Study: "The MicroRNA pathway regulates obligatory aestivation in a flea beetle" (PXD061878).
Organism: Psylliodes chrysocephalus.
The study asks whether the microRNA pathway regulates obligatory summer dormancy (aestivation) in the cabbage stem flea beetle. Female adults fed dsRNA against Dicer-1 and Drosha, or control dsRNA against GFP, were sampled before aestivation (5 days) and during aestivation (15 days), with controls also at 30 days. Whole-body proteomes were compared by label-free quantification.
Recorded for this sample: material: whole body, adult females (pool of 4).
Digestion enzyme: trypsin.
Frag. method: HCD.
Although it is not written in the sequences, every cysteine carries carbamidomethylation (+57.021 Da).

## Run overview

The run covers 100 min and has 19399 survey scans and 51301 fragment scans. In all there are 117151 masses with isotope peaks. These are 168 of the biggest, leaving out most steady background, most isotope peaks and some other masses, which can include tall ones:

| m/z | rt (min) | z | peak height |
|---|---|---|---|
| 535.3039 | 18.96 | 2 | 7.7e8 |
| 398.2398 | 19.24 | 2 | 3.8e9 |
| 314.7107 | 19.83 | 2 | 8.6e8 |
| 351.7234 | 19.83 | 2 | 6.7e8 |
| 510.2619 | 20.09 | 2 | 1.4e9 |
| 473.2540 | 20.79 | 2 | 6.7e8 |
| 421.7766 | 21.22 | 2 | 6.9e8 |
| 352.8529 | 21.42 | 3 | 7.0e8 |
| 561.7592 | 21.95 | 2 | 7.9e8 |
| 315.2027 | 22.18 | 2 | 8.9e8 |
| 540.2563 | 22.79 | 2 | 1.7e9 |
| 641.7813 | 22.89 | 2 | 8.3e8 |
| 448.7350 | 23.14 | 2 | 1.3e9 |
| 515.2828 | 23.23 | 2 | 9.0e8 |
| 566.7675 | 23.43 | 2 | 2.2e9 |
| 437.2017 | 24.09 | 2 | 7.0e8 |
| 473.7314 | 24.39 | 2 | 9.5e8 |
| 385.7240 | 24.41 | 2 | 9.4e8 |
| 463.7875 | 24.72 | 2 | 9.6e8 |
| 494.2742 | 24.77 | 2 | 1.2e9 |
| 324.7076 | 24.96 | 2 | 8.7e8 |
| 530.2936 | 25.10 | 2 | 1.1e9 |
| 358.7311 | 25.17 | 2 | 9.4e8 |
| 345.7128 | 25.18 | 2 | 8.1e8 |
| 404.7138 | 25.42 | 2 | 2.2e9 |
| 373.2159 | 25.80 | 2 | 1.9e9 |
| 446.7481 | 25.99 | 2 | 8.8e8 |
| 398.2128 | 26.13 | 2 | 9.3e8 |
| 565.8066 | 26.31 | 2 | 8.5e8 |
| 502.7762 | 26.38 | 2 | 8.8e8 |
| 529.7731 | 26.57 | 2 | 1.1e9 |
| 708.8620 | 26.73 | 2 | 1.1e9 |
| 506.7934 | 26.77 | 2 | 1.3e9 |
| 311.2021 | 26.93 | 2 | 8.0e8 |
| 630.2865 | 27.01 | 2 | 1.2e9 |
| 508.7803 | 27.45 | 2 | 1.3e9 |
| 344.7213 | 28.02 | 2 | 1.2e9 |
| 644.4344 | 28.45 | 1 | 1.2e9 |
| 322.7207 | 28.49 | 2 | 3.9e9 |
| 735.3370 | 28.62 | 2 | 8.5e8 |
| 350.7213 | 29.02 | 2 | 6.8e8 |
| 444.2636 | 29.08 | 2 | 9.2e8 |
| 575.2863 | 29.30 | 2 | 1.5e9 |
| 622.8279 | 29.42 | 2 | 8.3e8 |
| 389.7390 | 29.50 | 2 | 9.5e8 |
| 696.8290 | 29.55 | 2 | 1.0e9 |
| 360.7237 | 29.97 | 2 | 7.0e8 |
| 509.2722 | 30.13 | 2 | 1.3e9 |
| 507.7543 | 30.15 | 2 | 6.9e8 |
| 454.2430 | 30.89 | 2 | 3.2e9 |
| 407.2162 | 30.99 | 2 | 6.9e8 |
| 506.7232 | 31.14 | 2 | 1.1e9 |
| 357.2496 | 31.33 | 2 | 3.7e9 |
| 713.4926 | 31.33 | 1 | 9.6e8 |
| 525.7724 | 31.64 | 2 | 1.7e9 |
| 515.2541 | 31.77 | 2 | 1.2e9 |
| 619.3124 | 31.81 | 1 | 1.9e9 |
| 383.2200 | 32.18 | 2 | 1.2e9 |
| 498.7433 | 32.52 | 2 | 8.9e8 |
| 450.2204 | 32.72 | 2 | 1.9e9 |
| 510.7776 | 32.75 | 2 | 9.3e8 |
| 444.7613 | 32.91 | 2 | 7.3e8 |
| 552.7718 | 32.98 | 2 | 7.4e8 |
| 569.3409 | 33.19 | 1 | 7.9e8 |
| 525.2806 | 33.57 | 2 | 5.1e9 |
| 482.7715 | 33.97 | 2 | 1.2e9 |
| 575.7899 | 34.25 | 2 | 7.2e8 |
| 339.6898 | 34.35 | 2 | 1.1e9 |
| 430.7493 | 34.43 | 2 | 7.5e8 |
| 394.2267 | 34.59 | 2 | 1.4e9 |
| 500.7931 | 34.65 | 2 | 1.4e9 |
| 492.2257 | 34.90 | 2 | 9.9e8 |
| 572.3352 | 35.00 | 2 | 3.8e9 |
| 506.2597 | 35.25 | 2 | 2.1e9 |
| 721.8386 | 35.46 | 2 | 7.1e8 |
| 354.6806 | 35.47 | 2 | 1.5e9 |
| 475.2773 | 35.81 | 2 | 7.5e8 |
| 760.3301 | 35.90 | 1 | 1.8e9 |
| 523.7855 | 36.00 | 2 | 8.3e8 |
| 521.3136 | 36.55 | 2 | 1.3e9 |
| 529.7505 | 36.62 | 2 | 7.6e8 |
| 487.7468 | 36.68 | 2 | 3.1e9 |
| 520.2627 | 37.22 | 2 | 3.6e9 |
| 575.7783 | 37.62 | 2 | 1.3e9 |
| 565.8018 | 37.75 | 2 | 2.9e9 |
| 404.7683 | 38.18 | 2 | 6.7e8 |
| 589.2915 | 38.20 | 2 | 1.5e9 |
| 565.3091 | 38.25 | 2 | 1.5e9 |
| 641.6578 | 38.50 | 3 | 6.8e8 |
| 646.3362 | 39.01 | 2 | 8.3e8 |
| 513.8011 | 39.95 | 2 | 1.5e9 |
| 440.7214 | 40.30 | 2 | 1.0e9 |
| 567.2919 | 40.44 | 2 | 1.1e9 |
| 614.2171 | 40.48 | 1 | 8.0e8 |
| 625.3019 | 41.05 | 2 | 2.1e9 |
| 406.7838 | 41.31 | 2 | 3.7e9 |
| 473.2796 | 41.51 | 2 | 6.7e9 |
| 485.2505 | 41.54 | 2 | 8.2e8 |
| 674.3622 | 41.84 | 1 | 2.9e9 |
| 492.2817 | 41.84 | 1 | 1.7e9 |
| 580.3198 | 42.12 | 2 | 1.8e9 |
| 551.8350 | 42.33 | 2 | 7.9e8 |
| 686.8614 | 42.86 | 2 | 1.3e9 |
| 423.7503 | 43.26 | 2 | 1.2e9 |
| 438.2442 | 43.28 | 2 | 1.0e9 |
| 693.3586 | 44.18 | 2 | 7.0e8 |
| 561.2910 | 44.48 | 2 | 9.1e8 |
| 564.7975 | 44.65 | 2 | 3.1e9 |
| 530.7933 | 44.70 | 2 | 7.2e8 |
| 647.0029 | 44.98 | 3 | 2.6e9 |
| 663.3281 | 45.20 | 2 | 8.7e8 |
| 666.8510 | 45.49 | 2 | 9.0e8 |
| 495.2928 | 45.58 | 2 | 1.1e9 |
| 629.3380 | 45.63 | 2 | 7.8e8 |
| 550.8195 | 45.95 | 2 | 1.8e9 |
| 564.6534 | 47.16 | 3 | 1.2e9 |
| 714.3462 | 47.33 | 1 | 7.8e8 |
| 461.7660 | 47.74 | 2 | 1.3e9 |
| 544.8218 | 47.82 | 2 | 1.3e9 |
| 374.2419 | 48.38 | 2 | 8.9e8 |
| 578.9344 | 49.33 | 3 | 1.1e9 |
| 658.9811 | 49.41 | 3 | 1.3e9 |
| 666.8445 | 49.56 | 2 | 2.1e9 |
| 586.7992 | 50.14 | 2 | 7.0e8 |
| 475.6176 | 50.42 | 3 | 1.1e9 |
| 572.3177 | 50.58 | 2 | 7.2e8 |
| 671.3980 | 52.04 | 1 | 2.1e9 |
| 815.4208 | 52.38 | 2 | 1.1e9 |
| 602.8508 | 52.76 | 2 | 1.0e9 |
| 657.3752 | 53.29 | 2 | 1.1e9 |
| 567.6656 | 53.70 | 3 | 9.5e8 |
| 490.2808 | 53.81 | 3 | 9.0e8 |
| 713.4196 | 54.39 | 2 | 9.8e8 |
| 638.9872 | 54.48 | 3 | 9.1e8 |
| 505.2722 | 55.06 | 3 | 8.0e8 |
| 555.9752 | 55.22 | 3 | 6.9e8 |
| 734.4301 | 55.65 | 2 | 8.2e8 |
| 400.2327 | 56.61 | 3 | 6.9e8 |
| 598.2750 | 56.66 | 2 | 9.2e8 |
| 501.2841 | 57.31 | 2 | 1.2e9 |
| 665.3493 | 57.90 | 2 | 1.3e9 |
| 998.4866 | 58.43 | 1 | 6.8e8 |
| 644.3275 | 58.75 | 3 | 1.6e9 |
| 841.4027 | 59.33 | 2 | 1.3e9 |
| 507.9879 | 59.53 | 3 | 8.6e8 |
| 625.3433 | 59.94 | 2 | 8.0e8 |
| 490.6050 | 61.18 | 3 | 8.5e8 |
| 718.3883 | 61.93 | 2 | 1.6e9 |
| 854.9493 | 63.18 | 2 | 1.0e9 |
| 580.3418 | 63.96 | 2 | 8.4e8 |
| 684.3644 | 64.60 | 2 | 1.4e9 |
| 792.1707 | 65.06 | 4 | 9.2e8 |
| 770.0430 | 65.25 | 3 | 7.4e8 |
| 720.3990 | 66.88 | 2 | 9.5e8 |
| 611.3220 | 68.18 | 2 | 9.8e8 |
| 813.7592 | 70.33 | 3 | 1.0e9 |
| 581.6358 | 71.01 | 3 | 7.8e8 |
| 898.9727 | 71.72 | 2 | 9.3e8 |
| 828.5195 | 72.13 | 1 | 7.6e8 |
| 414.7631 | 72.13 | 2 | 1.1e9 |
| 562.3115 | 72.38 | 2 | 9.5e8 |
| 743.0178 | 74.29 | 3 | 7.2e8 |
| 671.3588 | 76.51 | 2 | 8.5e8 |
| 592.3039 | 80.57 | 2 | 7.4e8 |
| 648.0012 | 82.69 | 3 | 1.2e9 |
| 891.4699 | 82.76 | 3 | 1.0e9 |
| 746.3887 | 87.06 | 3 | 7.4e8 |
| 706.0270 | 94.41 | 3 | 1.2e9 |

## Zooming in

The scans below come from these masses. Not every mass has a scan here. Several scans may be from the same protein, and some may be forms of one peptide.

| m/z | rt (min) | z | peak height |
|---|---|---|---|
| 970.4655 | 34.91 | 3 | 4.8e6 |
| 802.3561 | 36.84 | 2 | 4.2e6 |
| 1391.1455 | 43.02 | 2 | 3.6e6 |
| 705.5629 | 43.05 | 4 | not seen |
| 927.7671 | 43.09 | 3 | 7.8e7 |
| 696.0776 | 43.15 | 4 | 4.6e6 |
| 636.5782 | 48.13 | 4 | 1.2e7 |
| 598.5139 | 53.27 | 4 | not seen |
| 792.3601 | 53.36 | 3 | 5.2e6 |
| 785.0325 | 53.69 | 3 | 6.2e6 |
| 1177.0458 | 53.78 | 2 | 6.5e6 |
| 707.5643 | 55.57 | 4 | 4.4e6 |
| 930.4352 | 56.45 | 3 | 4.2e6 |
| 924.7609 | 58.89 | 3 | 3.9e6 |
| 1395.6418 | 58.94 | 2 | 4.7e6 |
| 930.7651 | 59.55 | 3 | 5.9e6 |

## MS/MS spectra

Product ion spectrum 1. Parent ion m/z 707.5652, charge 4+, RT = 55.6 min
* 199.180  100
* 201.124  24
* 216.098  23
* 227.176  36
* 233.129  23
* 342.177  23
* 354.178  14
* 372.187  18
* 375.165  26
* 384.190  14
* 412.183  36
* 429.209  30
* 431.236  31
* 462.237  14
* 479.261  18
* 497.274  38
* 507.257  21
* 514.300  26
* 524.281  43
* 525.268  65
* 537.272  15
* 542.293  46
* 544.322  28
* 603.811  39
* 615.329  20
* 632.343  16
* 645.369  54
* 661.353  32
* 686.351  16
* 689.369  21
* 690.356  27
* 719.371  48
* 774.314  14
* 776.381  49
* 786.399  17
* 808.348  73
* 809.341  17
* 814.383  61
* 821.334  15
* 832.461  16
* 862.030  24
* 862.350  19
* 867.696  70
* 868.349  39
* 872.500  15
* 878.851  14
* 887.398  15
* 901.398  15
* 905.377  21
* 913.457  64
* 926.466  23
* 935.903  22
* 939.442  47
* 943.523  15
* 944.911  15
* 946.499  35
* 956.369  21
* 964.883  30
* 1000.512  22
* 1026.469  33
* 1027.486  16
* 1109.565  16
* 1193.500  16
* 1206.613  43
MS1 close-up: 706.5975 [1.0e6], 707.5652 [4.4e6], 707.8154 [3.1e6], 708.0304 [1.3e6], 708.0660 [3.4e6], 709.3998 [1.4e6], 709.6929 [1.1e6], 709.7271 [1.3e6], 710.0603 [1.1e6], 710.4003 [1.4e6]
Hits:
1. IISQTNEITADGGYNWSYDTENGIK and a calcium ion in place of two protons (+37.947 Da), position not fixed by the fragments, probability 0.40
Source protein: Uncharacterized protein (PSYICH_LOCUS5827, A0A9P0CQN0), if the peptide is right
Fragment annotation:
a2+	199.180
y7+	776.381
y8+	939.442
y5-H2O+	542.293
b2+	227.176
y9+	1026.469
y6+	661.353
y17++	964.883
y17-NH3++	956.369
b7+	786.399
y21++	1193.500
y15++	878.851

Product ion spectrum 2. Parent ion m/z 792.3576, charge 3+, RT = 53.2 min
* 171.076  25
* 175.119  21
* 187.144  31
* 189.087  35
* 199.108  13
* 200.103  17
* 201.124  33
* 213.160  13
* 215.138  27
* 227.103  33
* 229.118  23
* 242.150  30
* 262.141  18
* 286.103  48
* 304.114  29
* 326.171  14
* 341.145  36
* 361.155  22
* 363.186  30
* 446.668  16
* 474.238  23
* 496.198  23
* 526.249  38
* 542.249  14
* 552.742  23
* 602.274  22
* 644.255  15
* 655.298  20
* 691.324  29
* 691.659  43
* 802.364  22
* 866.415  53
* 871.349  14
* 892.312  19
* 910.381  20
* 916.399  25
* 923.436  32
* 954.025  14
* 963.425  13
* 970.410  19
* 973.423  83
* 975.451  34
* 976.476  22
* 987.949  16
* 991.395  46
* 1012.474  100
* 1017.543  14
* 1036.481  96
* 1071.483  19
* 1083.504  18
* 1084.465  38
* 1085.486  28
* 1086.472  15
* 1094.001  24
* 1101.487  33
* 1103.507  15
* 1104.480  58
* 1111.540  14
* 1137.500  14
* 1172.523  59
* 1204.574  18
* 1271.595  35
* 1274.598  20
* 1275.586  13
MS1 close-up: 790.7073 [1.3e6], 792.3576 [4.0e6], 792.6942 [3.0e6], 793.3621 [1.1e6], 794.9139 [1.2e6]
Hits:
1. TSDPENPEVIVAQGNFEYTDK and a sodium ion in place of a proton (+21.982 Da), position not fixed by the fragments, probability 0.90
Source protein: Uncharacterized protein (PSYICH_LOCUS5827, A0A9P0CQN0)
Fragment annotation:
y18++	1036.481
y8+	973.423
y10+	1172.523
b10+	1104.480
y15++	866.415
b3-H2O+	286.103
b9+	991.395
y18+++ iso1	691.659
y4+	526.249
y9-NH3+	1084.465
internal PEN	341.145
y11+	1271.595
b2+	189.087
y9+	1101.487
internal PE	227.103
y16++	923.436
y3+	363.186
b3+	304.114
y18+++	691.324
y19-NH3++	1085.486
y7+	916.399
b2-H2O+	171.076
y19++	1094.001
y6+	802.364
b12+	1274.598
y5+	655.298
b8+	892.312
y2+	262.141
internal AQ	200.103
y17++	987.949
b6+	644.255
b10-H2O+	1086.472
y20++	1137.500
y9-H2O++	542.249
internal PE-CO	199.108
internal VI	213.160

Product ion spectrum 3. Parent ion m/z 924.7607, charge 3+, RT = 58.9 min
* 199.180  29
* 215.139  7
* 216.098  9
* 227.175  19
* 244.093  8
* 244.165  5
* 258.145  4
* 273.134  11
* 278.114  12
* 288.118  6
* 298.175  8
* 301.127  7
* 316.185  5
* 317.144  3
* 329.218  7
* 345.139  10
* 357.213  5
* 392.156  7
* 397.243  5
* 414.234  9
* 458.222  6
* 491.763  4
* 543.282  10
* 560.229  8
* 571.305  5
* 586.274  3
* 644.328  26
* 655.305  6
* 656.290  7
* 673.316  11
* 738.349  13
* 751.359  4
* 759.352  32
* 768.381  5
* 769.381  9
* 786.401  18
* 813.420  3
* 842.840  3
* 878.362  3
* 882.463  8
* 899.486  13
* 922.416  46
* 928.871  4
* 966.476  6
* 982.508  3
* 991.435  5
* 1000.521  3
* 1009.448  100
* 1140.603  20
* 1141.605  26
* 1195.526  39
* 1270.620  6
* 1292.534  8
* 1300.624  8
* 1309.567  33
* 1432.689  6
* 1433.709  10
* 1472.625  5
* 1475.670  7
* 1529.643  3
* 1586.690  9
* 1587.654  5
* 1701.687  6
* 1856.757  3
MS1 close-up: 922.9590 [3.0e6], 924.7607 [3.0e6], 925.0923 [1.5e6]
Hits:
1. IISQTNEITADGGYNWSYDTEN(-17.03)GIK, probability 0.70
Source protein: Uncharacterized protein (PSYICH_LOCUS5827, A0A9P0CQN0), if the peptide is right
Fragment annotation:
y9+	1009.448
y8+	922.416
y10+	1195.526
y11+	1309.567
y7+	759.352
a2+	199.180
y6+	644.328
b2+	227.175
b7+	786.401
b8+	899.486
internal YN	278.114
internal TNE	345.139
y5+	543.282
internal SQ	216.098
b7-NH3+	769.381
y4+	414.234
y14+	1586.690
b8-NH3+	882.463
y11-NH3+	1292.534
b13+	1300.624
internal NE	244.093
internal GGYN	392.156
internal IT	215.139
internal TNEI	458.222
internal TAD	288.118
y15+	1701.687
b7-H2O+	768.381
y9-H2O+	991.435
y12+	1472.625
y17-NH3++	928.871
b9-H2O+	982.508
y17-NH3+	1856.757
internal SQT	317.144
y15-NH3++	842.840
y16-NH3++	878.362
y13+	1529.643
b9+	1000.521

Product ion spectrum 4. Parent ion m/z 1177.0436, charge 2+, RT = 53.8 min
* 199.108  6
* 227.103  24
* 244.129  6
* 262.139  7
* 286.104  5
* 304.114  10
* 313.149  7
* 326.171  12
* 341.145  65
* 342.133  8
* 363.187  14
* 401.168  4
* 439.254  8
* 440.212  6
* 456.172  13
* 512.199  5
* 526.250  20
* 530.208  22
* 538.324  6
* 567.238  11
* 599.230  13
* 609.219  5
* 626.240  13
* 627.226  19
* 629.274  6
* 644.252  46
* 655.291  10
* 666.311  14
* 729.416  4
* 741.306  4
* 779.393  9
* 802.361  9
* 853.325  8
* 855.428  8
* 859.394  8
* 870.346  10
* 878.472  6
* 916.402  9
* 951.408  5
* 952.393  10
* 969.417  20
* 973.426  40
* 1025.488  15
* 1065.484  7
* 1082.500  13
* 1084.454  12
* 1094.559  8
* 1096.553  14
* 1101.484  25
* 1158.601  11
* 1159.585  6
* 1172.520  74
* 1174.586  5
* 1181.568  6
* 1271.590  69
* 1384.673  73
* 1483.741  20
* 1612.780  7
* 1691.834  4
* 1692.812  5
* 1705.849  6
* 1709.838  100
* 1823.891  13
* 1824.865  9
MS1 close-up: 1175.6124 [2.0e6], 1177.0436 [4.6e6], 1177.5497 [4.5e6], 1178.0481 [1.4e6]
Against scan 2, this peptide measures about 21.98 Da lighter. Recurring here: that scan's y4+, y5+, y6+, y7+, y8+, y9+, y10+ and y11+. Shifted by that mass, divided by the ion's charge: that scan's b8+ to 870.346, b9+ to 969.417, b10+ to 1082.500, y15++ to 855.428, y18++ to 1025.488.
Hits:
1. TSDPENPEVIVAQGNFEYTDK, probability 0.99
Source protein: Uncharacterized protein (PSYICH_LOCUS5827, A0A9P0CQN0)
Fragment annotation:
y15+	1709.838
y10+	1172.520
y12+	1384.673
y11+	1271.590
internal PEN	341.145
b6+	644.252
y8+	973.426
y9+	1101.484
internal PE	227.103
b5+	530.208
y4+	526.250
b9+	969.417
y13+	1483.741
b6-NH3+	627.226
y18++	1025.488
internal PENPEV	666.311
y3+	363.187
internal DPEN	456.172
y16+	1823.891
b6-H2O+	626.240
b10+	1082.500
y9-NH3+	1084.454
internal PEV	326.171
internal PENPE	567.238
b3+	304.114
b9-NH3+	952.393
y5+	655.291
b8+	870.346
y6+	802.361
y7+	916.402
internal PEVI	439.254
y15++	855.428
b8-NH3+	853.325
y14+	1612.780
y2+	262.139
internal PEVIV	538.324
internal PE-CO	199.108
y2-H2O+	244.129
internal NPEV	440.212
b11+	1181.568
y15-NH3+	1692.812
b9-H2O+	951.408
b5-H2O+	512.199
b3-H2O+	286.104
b4+	401.168
b7+	741.306
y15-H2O+	1691.834

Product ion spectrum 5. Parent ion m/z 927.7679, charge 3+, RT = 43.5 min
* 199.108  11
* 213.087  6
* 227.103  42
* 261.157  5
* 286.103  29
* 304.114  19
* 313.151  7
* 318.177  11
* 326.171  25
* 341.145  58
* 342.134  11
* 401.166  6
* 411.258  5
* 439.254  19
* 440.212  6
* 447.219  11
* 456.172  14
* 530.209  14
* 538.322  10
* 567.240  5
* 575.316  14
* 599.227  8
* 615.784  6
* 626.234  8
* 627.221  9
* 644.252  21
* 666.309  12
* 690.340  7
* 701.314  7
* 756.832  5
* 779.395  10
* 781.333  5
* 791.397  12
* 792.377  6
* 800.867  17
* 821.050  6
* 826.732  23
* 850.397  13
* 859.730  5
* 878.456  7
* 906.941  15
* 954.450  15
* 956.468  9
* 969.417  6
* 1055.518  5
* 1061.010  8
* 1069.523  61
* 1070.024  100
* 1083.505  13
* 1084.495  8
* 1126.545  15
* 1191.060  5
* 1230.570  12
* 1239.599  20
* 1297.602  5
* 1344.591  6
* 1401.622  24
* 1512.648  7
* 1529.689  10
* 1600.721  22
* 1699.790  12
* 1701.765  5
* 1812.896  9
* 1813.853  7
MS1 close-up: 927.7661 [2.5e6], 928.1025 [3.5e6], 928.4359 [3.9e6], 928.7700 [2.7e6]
Relative to scan 4, the neutral mass is about 428.21 Da heavier. Shared peaks include scan 4's b3+, b4+, b5+, b6+ and b9+. Shifted by that mass: scan 4's y2+ to 690.340 (y6+ here), y3+ to 791.397 (y7+ here), y4+ to 954.450 (y8+ here), y5+ to 1083.505 (y9+ here), y6+ to 1230.570 (y10+ here).
Hits:
1. TSDPENPEVIVAQGNFEYTDKEGNK, probability 0.99
Source protein: Uncharacterized protein (PSYICH_LOCUS5827, A0A9P0CQN0)
Fragment annotation:
y19++ iso1	1070.024
y19++	1069.523
internal PEN	341.145
internal PE	227.103
b3-H2O+	286.103
internal PEV	326.171
y12+	1401.622
y22+++	826.732
y14+	1600.721
b6+	644.252
y22++	1239.599
internal PEVI	439.254
b3+	304.114
y14++	800.867
y16++	906.941
y8+	954.450
y20++	1126.545
y5+	575.316
internal DPEN	456.172
b5+	530.209
y15++	850.397
y9+	1083.505
internal PENPEV	666.309
y15+	1699.790
y7+	791.397
y10+	1230.570
internal PE-CO	199.108
y3+	318.177
y4+	447.219
internal PEVIV	538.322
y13+	1529.689
y16+	1812.896
y17++	956.468
b6-NH3+	627.221
b6-H2O+	626.234
y19-NH3++	1061.010
y12++	701.314
y13-NH3+	1512.648
y6+	690.340
b9+	969.417
internal DP	213.087
y11+	1344.591
internal NPEV	440.212
b4+	401.166
y10++	615.784
internal PENPE	567.240
y21++	1191.060
y13-NH3++	756.832
y2+	261.157

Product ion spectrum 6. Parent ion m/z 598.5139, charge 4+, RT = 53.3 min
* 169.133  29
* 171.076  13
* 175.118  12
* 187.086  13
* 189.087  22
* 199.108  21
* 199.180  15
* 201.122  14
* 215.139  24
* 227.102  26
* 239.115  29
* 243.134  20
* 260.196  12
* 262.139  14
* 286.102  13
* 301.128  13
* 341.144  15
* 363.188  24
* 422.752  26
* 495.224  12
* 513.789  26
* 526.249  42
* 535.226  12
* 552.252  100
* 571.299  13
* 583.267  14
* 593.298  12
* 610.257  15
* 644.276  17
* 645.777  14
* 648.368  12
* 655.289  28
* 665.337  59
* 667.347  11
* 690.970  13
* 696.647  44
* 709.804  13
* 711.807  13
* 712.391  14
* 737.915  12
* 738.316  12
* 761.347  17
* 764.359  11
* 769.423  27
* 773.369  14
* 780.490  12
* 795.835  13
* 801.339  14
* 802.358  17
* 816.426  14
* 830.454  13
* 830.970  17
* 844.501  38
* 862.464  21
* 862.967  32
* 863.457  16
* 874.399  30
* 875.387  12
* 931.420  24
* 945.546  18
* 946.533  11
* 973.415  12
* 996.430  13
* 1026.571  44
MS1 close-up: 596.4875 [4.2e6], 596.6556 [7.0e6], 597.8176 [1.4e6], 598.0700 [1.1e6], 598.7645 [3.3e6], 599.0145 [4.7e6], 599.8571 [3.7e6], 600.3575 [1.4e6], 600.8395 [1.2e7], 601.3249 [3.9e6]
Hits: unidentified

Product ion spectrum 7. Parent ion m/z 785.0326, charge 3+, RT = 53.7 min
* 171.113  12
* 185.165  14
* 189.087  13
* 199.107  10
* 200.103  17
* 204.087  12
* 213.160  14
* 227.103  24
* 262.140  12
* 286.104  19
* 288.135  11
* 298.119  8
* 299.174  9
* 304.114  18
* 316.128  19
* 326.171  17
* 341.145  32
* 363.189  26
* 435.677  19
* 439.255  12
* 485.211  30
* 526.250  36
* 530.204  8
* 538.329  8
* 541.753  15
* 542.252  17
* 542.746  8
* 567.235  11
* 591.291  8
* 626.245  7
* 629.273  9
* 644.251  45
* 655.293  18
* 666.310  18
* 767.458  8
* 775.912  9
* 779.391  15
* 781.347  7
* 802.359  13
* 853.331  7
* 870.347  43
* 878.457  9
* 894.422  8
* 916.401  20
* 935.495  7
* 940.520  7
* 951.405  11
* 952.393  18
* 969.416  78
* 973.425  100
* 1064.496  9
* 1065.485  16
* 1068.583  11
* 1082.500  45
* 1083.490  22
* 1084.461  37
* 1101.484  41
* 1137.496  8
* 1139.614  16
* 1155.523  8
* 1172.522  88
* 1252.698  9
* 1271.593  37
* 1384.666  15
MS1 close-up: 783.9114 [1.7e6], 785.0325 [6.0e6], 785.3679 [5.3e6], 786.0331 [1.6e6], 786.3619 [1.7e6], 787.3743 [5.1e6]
The same neutral mass as scan 4, in a different charge state and at about the same time. The peaks in common include scan 4's y5+, y6+, y7+, y8+, y9+, y10+, y11+ and y12+.
Hits:
1. TSDPENPEVIVAQGNFEYTDK, probability 0.99
Source protein: Uncharacterized protein (PSYICH_LOCUS5827, A0A9P0CQN0)
Fragment annotation:
y8+	973.425
y10+	1172.522
b9+	969.416
b6+	644.251
b10+	1082.500
b8+	870.347
y9+	1101.484
y11+	1271.593
y9-NH3+	1084.461
y4+	526.250
internal PEN	341.145
y3+	363.189
internal PE	227.103
y7+	916.401
b3-H2O+	286.104
y5+	655.293
internal PENPEV	666.310
b9-NH3+	952.393
b3+	304.114
internal PEV	326.171
internal AQ	200.103
y12+	1384.666
internal VI-CO	185.165
internal VI	213.160
y6+	802.359
b2+	189.087
y2+	262.140
internal PEVI	439.255
internal VA	171.113
b9-H2O+	951.405
internal PE-CO	199.107
b10-H2O+	1064.496
internal VAQ	299.174
b5+	530.204
b6-H2O+	626.245

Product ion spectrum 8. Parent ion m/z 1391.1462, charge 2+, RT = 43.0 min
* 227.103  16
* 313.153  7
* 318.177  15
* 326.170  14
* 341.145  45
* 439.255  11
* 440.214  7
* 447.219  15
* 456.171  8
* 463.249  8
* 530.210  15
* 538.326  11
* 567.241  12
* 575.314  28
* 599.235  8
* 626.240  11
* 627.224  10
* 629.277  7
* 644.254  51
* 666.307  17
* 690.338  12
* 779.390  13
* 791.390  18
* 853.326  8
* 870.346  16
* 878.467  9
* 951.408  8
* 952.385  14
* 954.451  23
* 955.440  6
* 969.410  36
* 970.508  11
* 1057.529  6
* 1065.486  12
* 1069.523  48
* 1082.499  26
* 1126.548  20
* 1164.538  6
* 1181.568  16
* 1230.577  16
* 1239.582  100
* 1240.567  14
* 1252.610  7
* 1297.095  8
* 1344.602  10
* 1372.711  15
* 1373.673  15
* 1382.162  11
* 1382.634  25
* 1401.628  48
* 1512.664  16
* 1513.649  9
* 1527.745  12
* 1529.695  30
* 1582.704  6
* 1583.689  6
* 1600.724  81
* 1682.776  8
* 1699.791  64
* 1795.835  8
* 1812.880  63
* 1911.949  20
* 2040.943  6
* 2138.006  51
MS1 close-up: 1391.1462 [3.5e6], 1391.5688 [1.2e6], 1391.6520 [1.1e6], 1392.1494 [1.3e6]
Same neutral mass as scan 5, in a different charge state. Recurring here: that scan's y12+, y13+, y14+, y15+, y16+, y19++, y20++ and y22++.
Hits:
1. TSDPENPEVIVAQGNFEYTDKEGNK, probability 0.99
Source protein: Uncharacterized protein (PSYICH_LOCUS5827, A0A9P0CQN0)
Fragment annotation:
y22++	1239.582
y14+	1600.724
y15+	1699.791
y16+	1812.880
b6+	644.254
y19++	1069.523
y12+	1401.628
internal PEN	341.145
b9+	969.410
y13+	1529.695
y5+	575.314
b10+	1082.499
precursor-NH3++	1382.634
y8+	954.451
y20++	1126.548
y17+	1911.949
y7+	791.390
internal PENPEV	666.307
b8+	870.346
y13-NH3+	1512.664
b11+	1181.568
y10+	1230.577
internal PE	227.103
y4+	447.219
y3+	318.177
b5+	530.210
b9-NH3+	952.385
internal PEV	326.170
b10-NH3+	1065.486
y6+	690.338
internal PENPE	567.241
internal PEVIV	538.326
b6-H2O+	626.240
internal PEVI	439.255
b6-NH3+	627.224
y11+	1344.602
b8-NH3+	853.326
internal DPEN	456.171
y15-NH3+	1682.776
y16-NH3+	1795.835
b9-H2O+	951.408
y23++	1297.095
internal NPEV	440.214
b12+	1252.610
y14-NH3+	1583.689
y14-H2O+	1582.704
b11-NH3+	1164.538

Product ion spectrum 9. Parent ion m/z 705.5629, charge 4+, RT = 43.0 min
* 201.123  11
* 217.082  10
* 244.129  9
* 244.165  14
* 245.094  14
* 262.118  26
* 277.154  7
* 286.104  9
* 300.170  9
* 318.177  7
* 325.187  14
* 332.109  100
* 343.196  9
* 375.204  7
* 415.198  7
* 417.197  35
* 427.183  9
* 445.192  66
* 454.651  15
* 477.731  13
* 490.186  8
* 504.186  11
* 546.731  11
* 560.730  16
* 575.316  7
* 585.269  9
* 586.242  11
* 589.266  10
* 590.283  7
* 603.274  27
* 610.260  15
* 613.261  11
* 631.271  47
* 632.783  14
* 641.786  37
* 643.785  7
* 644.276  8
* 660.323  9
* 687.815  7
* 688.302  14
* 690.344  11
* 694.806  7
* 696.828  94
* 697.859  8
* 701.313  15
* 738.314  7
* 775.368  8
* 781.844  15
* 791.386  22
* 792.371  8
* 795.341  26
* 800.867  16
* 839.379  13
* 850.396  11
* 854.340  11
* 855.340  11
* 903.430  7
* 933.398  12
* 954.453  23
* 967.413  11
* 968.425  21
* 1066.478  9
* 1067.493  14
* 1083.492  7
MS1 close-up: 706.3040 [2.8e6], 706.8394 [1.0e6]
Hits:
1. TSDPENPEVIVAQGNFEYTDKEGNK and a calcium ion in place of two protons (+37.947 Da), position not fixed by the fragments, probability 0.40
Source protein: Uncharacterized protein (PSYICH_LOCUS5827, A0A9P0CQN0), if the peptide is right
Fragment annotation:
y8+	954.453
y7+	791.386
y14++	800.867
y12++	701.313
y22+++	839.379
y8++	477.731
y6+	690.344
y15++	850.396
y9-NH3+	1066.478
b3-H2O+	286.104
y2-NH3+	244.129
y3+	318.177
y9+	1083.492
y5+	575.316

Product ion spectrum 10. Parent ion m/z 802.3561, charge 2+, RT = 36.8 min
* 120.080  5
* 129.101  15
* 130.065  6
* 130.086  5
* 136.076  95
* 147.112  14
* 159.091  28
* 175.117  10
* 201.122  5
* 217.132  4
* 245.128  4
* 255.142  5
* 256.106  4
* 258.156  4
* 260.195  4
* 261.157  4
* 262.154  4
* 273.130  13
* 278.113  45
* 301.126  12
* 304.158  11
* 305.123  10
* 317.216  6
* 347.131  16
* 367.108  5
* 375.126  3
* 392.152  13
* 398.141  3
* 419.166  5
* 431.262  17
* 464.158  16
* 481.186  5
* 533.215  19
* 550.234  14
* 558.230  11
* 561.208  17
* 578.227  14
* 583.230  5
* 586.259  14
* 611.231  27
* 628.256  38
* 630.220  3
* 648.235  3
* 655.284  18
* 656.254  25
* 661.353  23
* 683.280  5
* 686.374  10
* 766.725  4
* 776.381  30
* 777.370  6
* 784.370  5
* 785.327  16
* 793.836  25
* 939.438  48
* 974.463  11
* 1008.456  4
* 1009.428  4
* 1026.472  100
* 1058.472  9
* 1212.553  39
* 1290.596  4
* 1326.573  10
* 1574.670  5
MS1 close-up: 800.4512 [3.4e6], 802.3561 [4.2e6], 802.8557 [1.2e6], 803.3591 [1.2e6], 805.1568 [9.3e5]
Hits:
1. GGYNWSYDTENGIK, probability 0.99
Source protein: Uncharacterized protein (PSYICH_LOCUS5827, A0A9P0CQN0)
Fragment annotation:
y9+	1026.472
immonium Y	136.076
y8+	939.438
b3+	278.113
y10+	1212.553
y7+	776.381
immonium W	159.091
precursor-NH3++	793.836
y6+	661.353
y11-NH3++	655.284
y4+	431.262
b5-NH3+	561.208
y1-H2O+	129.101
a5+	550.234
y1+	147.112
b5+	578.227
b4+	392.152
internal NW	301.126
y11+	1326.573
y3+	317.216
y1-NH3+	130.086
y9-H2O+	1008.456
y2+	260.195
y9-NH3+	1009.428
b4-NH3+	375.126
b6-NH3+	648.235

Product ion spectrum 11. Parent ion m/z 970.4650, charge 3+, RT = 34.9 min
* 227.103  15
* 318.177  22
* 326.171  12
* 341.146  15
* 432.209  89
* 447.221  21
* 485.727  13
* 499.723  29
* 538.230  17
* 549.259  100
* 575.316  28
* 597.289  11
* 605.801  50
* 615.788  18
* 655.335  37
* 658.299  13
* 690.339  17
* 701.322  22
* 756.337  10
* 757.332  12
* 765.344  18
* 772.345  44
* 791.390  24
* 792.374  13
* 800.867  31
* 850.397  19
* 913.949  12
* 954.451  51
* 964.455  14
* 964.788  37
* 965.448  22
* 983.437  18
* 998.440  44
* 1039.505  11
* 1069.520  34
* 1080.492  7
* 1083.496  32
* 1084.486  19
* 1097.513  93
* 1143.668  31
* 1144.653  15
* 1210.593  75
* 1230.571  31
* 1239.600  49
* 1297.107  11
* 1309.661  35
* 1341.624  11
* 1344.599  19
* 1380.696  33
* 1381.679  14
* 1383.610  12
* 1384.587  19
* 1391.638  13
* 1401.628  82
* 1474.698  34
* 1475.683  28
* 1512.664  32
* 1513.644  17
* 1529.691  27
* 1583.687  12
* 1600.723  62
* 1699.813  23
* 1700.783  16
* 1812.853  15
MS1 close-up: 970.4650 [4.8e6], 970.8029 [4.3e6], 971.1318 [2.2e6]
Against scan 5, this peptide measures about 128.09 Da heavier. Recurring here: that scan's y12++, y13+, y14+, y14++, y15+, y15++, y19++ and y22++. Moved by the same mass: scan 5's b3+ to 432.209 (b4+ here), b5+ to 658.299 (b6+ here), b6+ to 772.345 (b7+ here), b9+ to 1097.513 (b10+ here).
Hits:
1. KTSDPENPEVIVAQGNFEYTDKEGNK, probability 0.99
Source protein: Uncharacterized protein (PSYICH_LOCUS5827, A0A9P0CQN0)
Fragment annotation:
b10++	549.259
b10+	1097.513
b4+	432.209
y12+	1401.628
b11+	1210.593
y14+	1600.723
y8+	954.451
b11++	605.801
y22++	1239.600
b9+	998.440
b7+	772.345
b12++	655.335
precursor-NH3+++	964.788
b12+	1309.661
y19++	1069.520
b13+	1380.696
y9+	1083.496
y13-NH3+	1512.664
y10+	1230.571
y14++	800.867
b9++	499.723
y5+	575.316
y13+	1529.691
y7+	791.390
y15+	1699.813
y3+	318.177
y12++	701.322
y4+	447.221
y11+	1344.599
y15++	850.397
y12-NH3+	1384.587
y13++	765.344
y10++	615.788
y6+	690.339
internal PE	227.103
internal PEN	341.146
y16+	1812.853
precursor-H2O+++	964.455
b6+	658.299
b17++	913.949
y14-NH3+	1583.687
y12-H2O+	1383.610
internal PEV	326.171
b11-NH3++	597.289
y23++	1297.107
y13-H2O++	756.337
b10-NH3+	1080.492

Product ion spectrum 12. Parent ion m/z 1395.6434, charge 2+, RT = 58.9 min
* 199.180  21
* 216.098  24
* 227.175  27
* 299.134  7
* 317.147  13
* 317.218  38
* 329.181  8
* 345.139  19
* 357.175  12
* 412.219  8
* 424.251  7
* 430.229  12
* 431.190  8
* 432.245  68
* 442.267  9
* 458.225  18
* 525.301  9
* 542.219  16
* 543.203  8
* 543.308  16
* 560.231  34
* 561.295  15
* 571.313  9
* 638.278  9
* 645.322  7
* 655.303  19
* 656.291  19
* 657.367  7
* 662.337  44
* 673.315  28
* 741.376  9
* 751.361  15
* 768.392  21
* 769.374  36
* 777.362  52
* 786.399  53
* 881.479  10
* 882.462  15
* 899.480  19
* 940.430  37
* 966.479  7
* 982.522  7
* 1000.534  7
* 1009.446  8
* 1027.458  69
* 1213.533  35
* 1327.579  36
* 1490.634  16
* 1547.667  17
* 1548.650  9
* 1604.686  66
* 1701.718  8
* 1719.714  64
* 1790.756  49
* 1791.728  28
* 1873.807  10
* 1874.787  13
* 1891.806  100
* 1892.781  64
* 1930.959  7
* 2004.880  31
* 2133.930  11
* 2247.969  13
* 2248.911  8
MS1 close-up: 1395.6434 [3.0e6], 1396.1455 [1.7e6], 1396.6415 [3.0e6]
Hits:
1. IISQTNEITADGGYNWSYDTEN(+0.98)GIK, probability 0.99
Source protein: Uncharacterized protein (PSYICH_LOCUS5827, A0A9P0CQN0)
Fragment annotation:
y17+	1891.806
y9+	1027.458
y4+	432.245
y14+	1604.686
y15+	1719.714
b7+	786.399
y7+	777.362
y16+	1790.756
y6+	662.337
y3+	317.218
y8+	940.430
y11+	1327.579
b7-NH3+	769.374
y10+	1213.533
y18+	2004.880
b2+	227.175
internal SQ	216.098
b7-H2O+	768.392
a2+	199.180
b8+	899.480
internal TNE	345.139
internal TNEI	458.225
y13+	1547.667
y12+	1490.634
b5+	543.308
y5+	561.295
b8-NH3+	882.462
y20+	2247.969
internal SQT	317.147
y17-NH3+	1874.787
internal ISQT	430.229
internal NEI	357.175
y19+	2133.930
b8-H2O+	881.479
y17-H2O+	1873.807
b5-H2O+	525.301
b4+	442.267
internal ISQ	329.181
y15-H2O+	1701.718
y9-H2O+	1009.446
internal SQTN	431.190
b9+	1000.534
b4-H2O+	424.251
internal SQT-H2O	299.134
b9-H2O+	982.522

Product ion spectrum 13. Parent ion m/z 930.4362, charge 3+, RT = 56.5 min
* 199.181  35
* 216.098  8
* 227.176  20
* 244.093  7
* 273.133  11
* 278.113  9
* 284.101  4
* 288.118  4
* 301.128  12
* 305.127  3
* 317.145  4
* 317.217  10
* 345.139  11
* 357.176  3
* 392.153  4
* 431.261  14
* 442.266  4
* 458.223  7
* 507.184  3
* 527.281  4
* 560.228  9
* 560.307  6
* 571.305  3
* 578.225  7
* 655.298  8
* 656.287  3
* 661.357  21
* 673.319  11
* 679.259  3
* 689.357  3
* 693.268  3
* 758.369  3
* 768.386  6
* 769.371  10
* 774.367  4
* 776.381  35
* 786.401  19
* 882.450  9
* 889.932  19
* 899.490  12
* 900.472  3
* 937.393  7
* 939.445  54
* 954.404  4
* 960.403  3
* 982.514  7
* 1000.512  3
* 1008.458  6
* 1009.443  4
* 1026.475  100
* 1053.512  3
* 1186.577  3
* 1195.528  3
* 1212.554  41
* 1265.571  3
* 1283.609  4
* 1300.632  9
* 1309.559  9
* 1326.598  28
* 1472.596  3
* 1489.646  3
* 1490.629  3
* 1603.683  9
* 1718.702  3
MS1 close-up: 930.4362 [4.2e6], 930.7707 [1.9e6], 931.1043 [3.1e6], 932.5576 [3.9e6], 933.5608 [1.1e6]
Relative to scan 12, the neutral mass is about 0.99 Da lighter. Recurring here: that scan's b2+, b4+, b7+, b8+, b9+ and y3+. Moved by the same mass: scan 12's y4+ to 431.261, y5+ to 560.307, y6+ to 661.357, y7+ to 776.381, y8+ to 939.445.
Hits:
1. IISQTNEITADGGYNWSYDTENGIK, probability 0.99
Source protein: Uncharacterized protein (PSYICH_LOCUS5827, A0A9P0CQN0)
Fragment annotation:
y9+	1026.475
y8+	939.445
y10+	1212.554
a2+	199.181
y7+	776.381
y11+	1326.598
y6+	661.357
b2+	227.176
b7+	786.401
y4+	431.261
b8+	899.490
internal NW	301.128
internal NW-CO	273.133
internal TNE	345.139
b7-NH3+	769.371
y3+	317.217
internal YN	278.113
b8-NH3+	882.450
b13+	1300.632
y14+	1603.683
y11-NH3+	1309.559
y11-NH3++	655.298
internal SQ	216.098
internal NE	244.093
internal TNEI	458.223
y17-NH3++	937.393
b9-H2O+	982.514
y5+	560.307
y9-H2O+	1008.458
b7-H2O+	768.386
internal TAD	288.118
internal SQT	317.145
b4+	442.266
y9-NH3+	1009.443
b13-NH3+	1283.609
y15+	1718.702
y10-NH3+	1195.528
internal NEI	357.176
b11+	1186.577
y7-H2O+	758.369
b9+	1000.512
y12+	1489.646

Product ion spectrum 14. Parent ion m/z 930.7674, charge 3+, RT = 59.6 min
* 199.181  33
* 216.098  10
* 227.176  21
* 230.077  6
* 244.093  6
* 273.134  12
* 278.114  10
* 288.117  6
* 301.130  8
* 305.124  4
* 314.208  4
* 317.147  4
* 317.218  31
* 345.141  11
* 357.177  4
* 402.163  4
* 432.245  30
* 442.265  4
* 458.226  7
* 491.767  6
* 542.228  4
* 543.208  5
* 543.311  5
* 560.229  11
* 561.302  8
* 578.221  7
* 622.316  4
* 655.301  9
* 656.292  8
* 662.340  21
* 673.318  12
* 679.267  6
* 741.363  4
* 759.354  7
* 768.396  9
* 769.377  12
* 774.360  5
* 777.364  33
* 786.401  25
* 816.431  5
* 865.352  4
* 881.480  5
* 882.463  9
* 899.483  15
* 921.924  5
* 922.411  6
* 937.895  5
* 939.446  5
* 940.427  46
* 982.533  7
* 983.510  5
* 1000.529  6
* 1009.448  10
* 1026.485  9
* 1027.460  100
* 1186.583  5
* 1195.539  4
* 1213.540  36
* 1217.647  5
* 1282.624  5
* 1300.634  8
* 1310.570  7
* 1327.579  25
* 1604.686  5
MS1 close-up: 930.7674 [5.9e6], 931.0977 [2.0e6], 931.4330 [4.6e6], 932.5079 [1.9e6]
Same neutral mass as scan 12, in a different charge state. The peaks in common include that scan's y4+, y6+, y7+, y8+, y9+, y10+, y11+ and y14+.
Hits:
1. IISQTNEITADGGYNWSYDTEN(+0.98)GIK, probability 0.99
Source protein: Uncharacterized protein (PSYICH_LOCUS5827, A0A9P0CQN0)
Fragment annotation:
y9+	1027.460
y8+	940.427
y10+	1213.540
y7+	777.364
a2+	199.181
y3+	317.218
y4+	432.245
y11+	1327.579
b7+	786.401
b2+	227.176
y6+	662.340
b8+	899.483
internal NW-CO	273.134
b7-NH3+	769.377
internal TNE	345.141
internal SQ	216.098
y9-H2O+	1009.448
internal YN	278.114
b8-NH3+	882.463
b7-H2O+	768.396
internal NW	301.130
b13+	1300.634
internal TNEI	458.226
y7-H2O+	759.354
internal DGG	230.077
y8-H2O+	922.411
internal TAD	288.117
internal NE	244.093
b9+	1000.529
y17-NH3++	937.895
y14+	1604.686
b9-NH3+	983.510
b5+	543.311
b13-H2O+	1282.624
b8-H2O+	881.480
b11+	1186.583
y10-H2O+	1195.539
b4+	442.265
b3+	314.208
internal SQT	317.147
internal NEI	357.177

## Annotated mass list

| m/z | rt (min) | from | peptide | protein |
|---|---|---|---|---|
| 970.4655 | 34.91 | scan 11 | KTSDPENPEVIVAQGNFEYTDKEGNK | Uncharacterized protein (A0A9P0CQN0) |
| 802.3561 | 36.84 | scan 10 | GGYNWSYDTENGIK | Uncharacterized protein (A0A9P0CQN0) |
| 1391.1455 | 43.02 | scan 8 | TSDPENPEVIVAQGNFEYTDKEGNK | Uncharacterized protein (A0A9P0CQN0) |
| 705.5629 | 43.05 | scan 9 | TSDPENPEVIVAQGNFEYTDKEGNK plus a calcium ion in place of two protons (+37.947 Da), site not determined (only a guess) | Uncharacterized protein (A0A9P0CQN0), if the peptide is right |
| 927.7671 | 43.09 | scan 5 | TSDPENPEVIVAQGNFEYTDKEGNK | Uncharacterized protein (A0A9P0CQN0) |
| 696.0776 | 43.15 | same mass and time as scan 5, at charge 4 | TSDPENPEVIVAQGNFEYTDKEGNK | Uncharacterized protein (A0A9P0CQN0) |
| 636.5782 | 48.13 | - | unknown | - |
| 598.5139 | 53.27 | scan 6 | unknown | - |
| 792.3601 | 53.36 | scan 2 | TSDPENPEVIVAQGNFEYTDK with a sodium ion in place of a proton (+21.982 Da) (unlocalised) | Uncharacterized protein (A0A9P0CQN0) |
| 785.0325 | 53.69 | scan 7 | TSDPENPEVIVAQGNFEYTDK | Uncharacterized protein (A0A9P0CQN0) |
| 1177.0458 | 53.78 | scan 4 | TSDPENPEVIVAQGNFEYTDK | Uncharacterized protein (A0A9P0CQN0) |
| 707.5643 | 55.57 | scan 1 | IISQTNEITADGGYNWSYDTENGIK with a calcium ion in place of two protons (+37.947 Da) (unlocalised) (only a guess) | Uncharacterized protein (A0A9P0CQN0), if the peptide is right |
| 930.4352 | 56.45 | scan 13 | IISQTNEITADGGYNWSYDTENGIK | Uncharacterized protein (A0A9P0CQN0) |
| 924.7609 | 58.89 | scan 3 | IISQTNEITADGGYNWSYDTEN(-17.03)GIK (uncertain) | Uncharacterized protein (A0A9P0CQN0), if the peptide is right |
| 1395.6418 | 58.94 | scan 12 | IISQTNEITADGGYNWSYDTEN(+0.98)GIK | Uncharacterized protein (A0A9P0CQN0) |
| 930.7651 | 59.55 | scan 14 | IISQTNEITADGGYNWSYDTEN(+0.98)GIK | Uncharacterized protein (A0A9P0CQN0) |

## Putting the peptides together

- Scans 2, 4, 5, 7, 8, 10, 11, 12, 13 and 14: 5 peptides of Uncharacterized protein (PSYICH_LOCUS5827, A0A9P0CQN0). These scans cover residues 28-52 and 61-86 of its 137 residues. Scans 1, 3 and 9 may belong here too.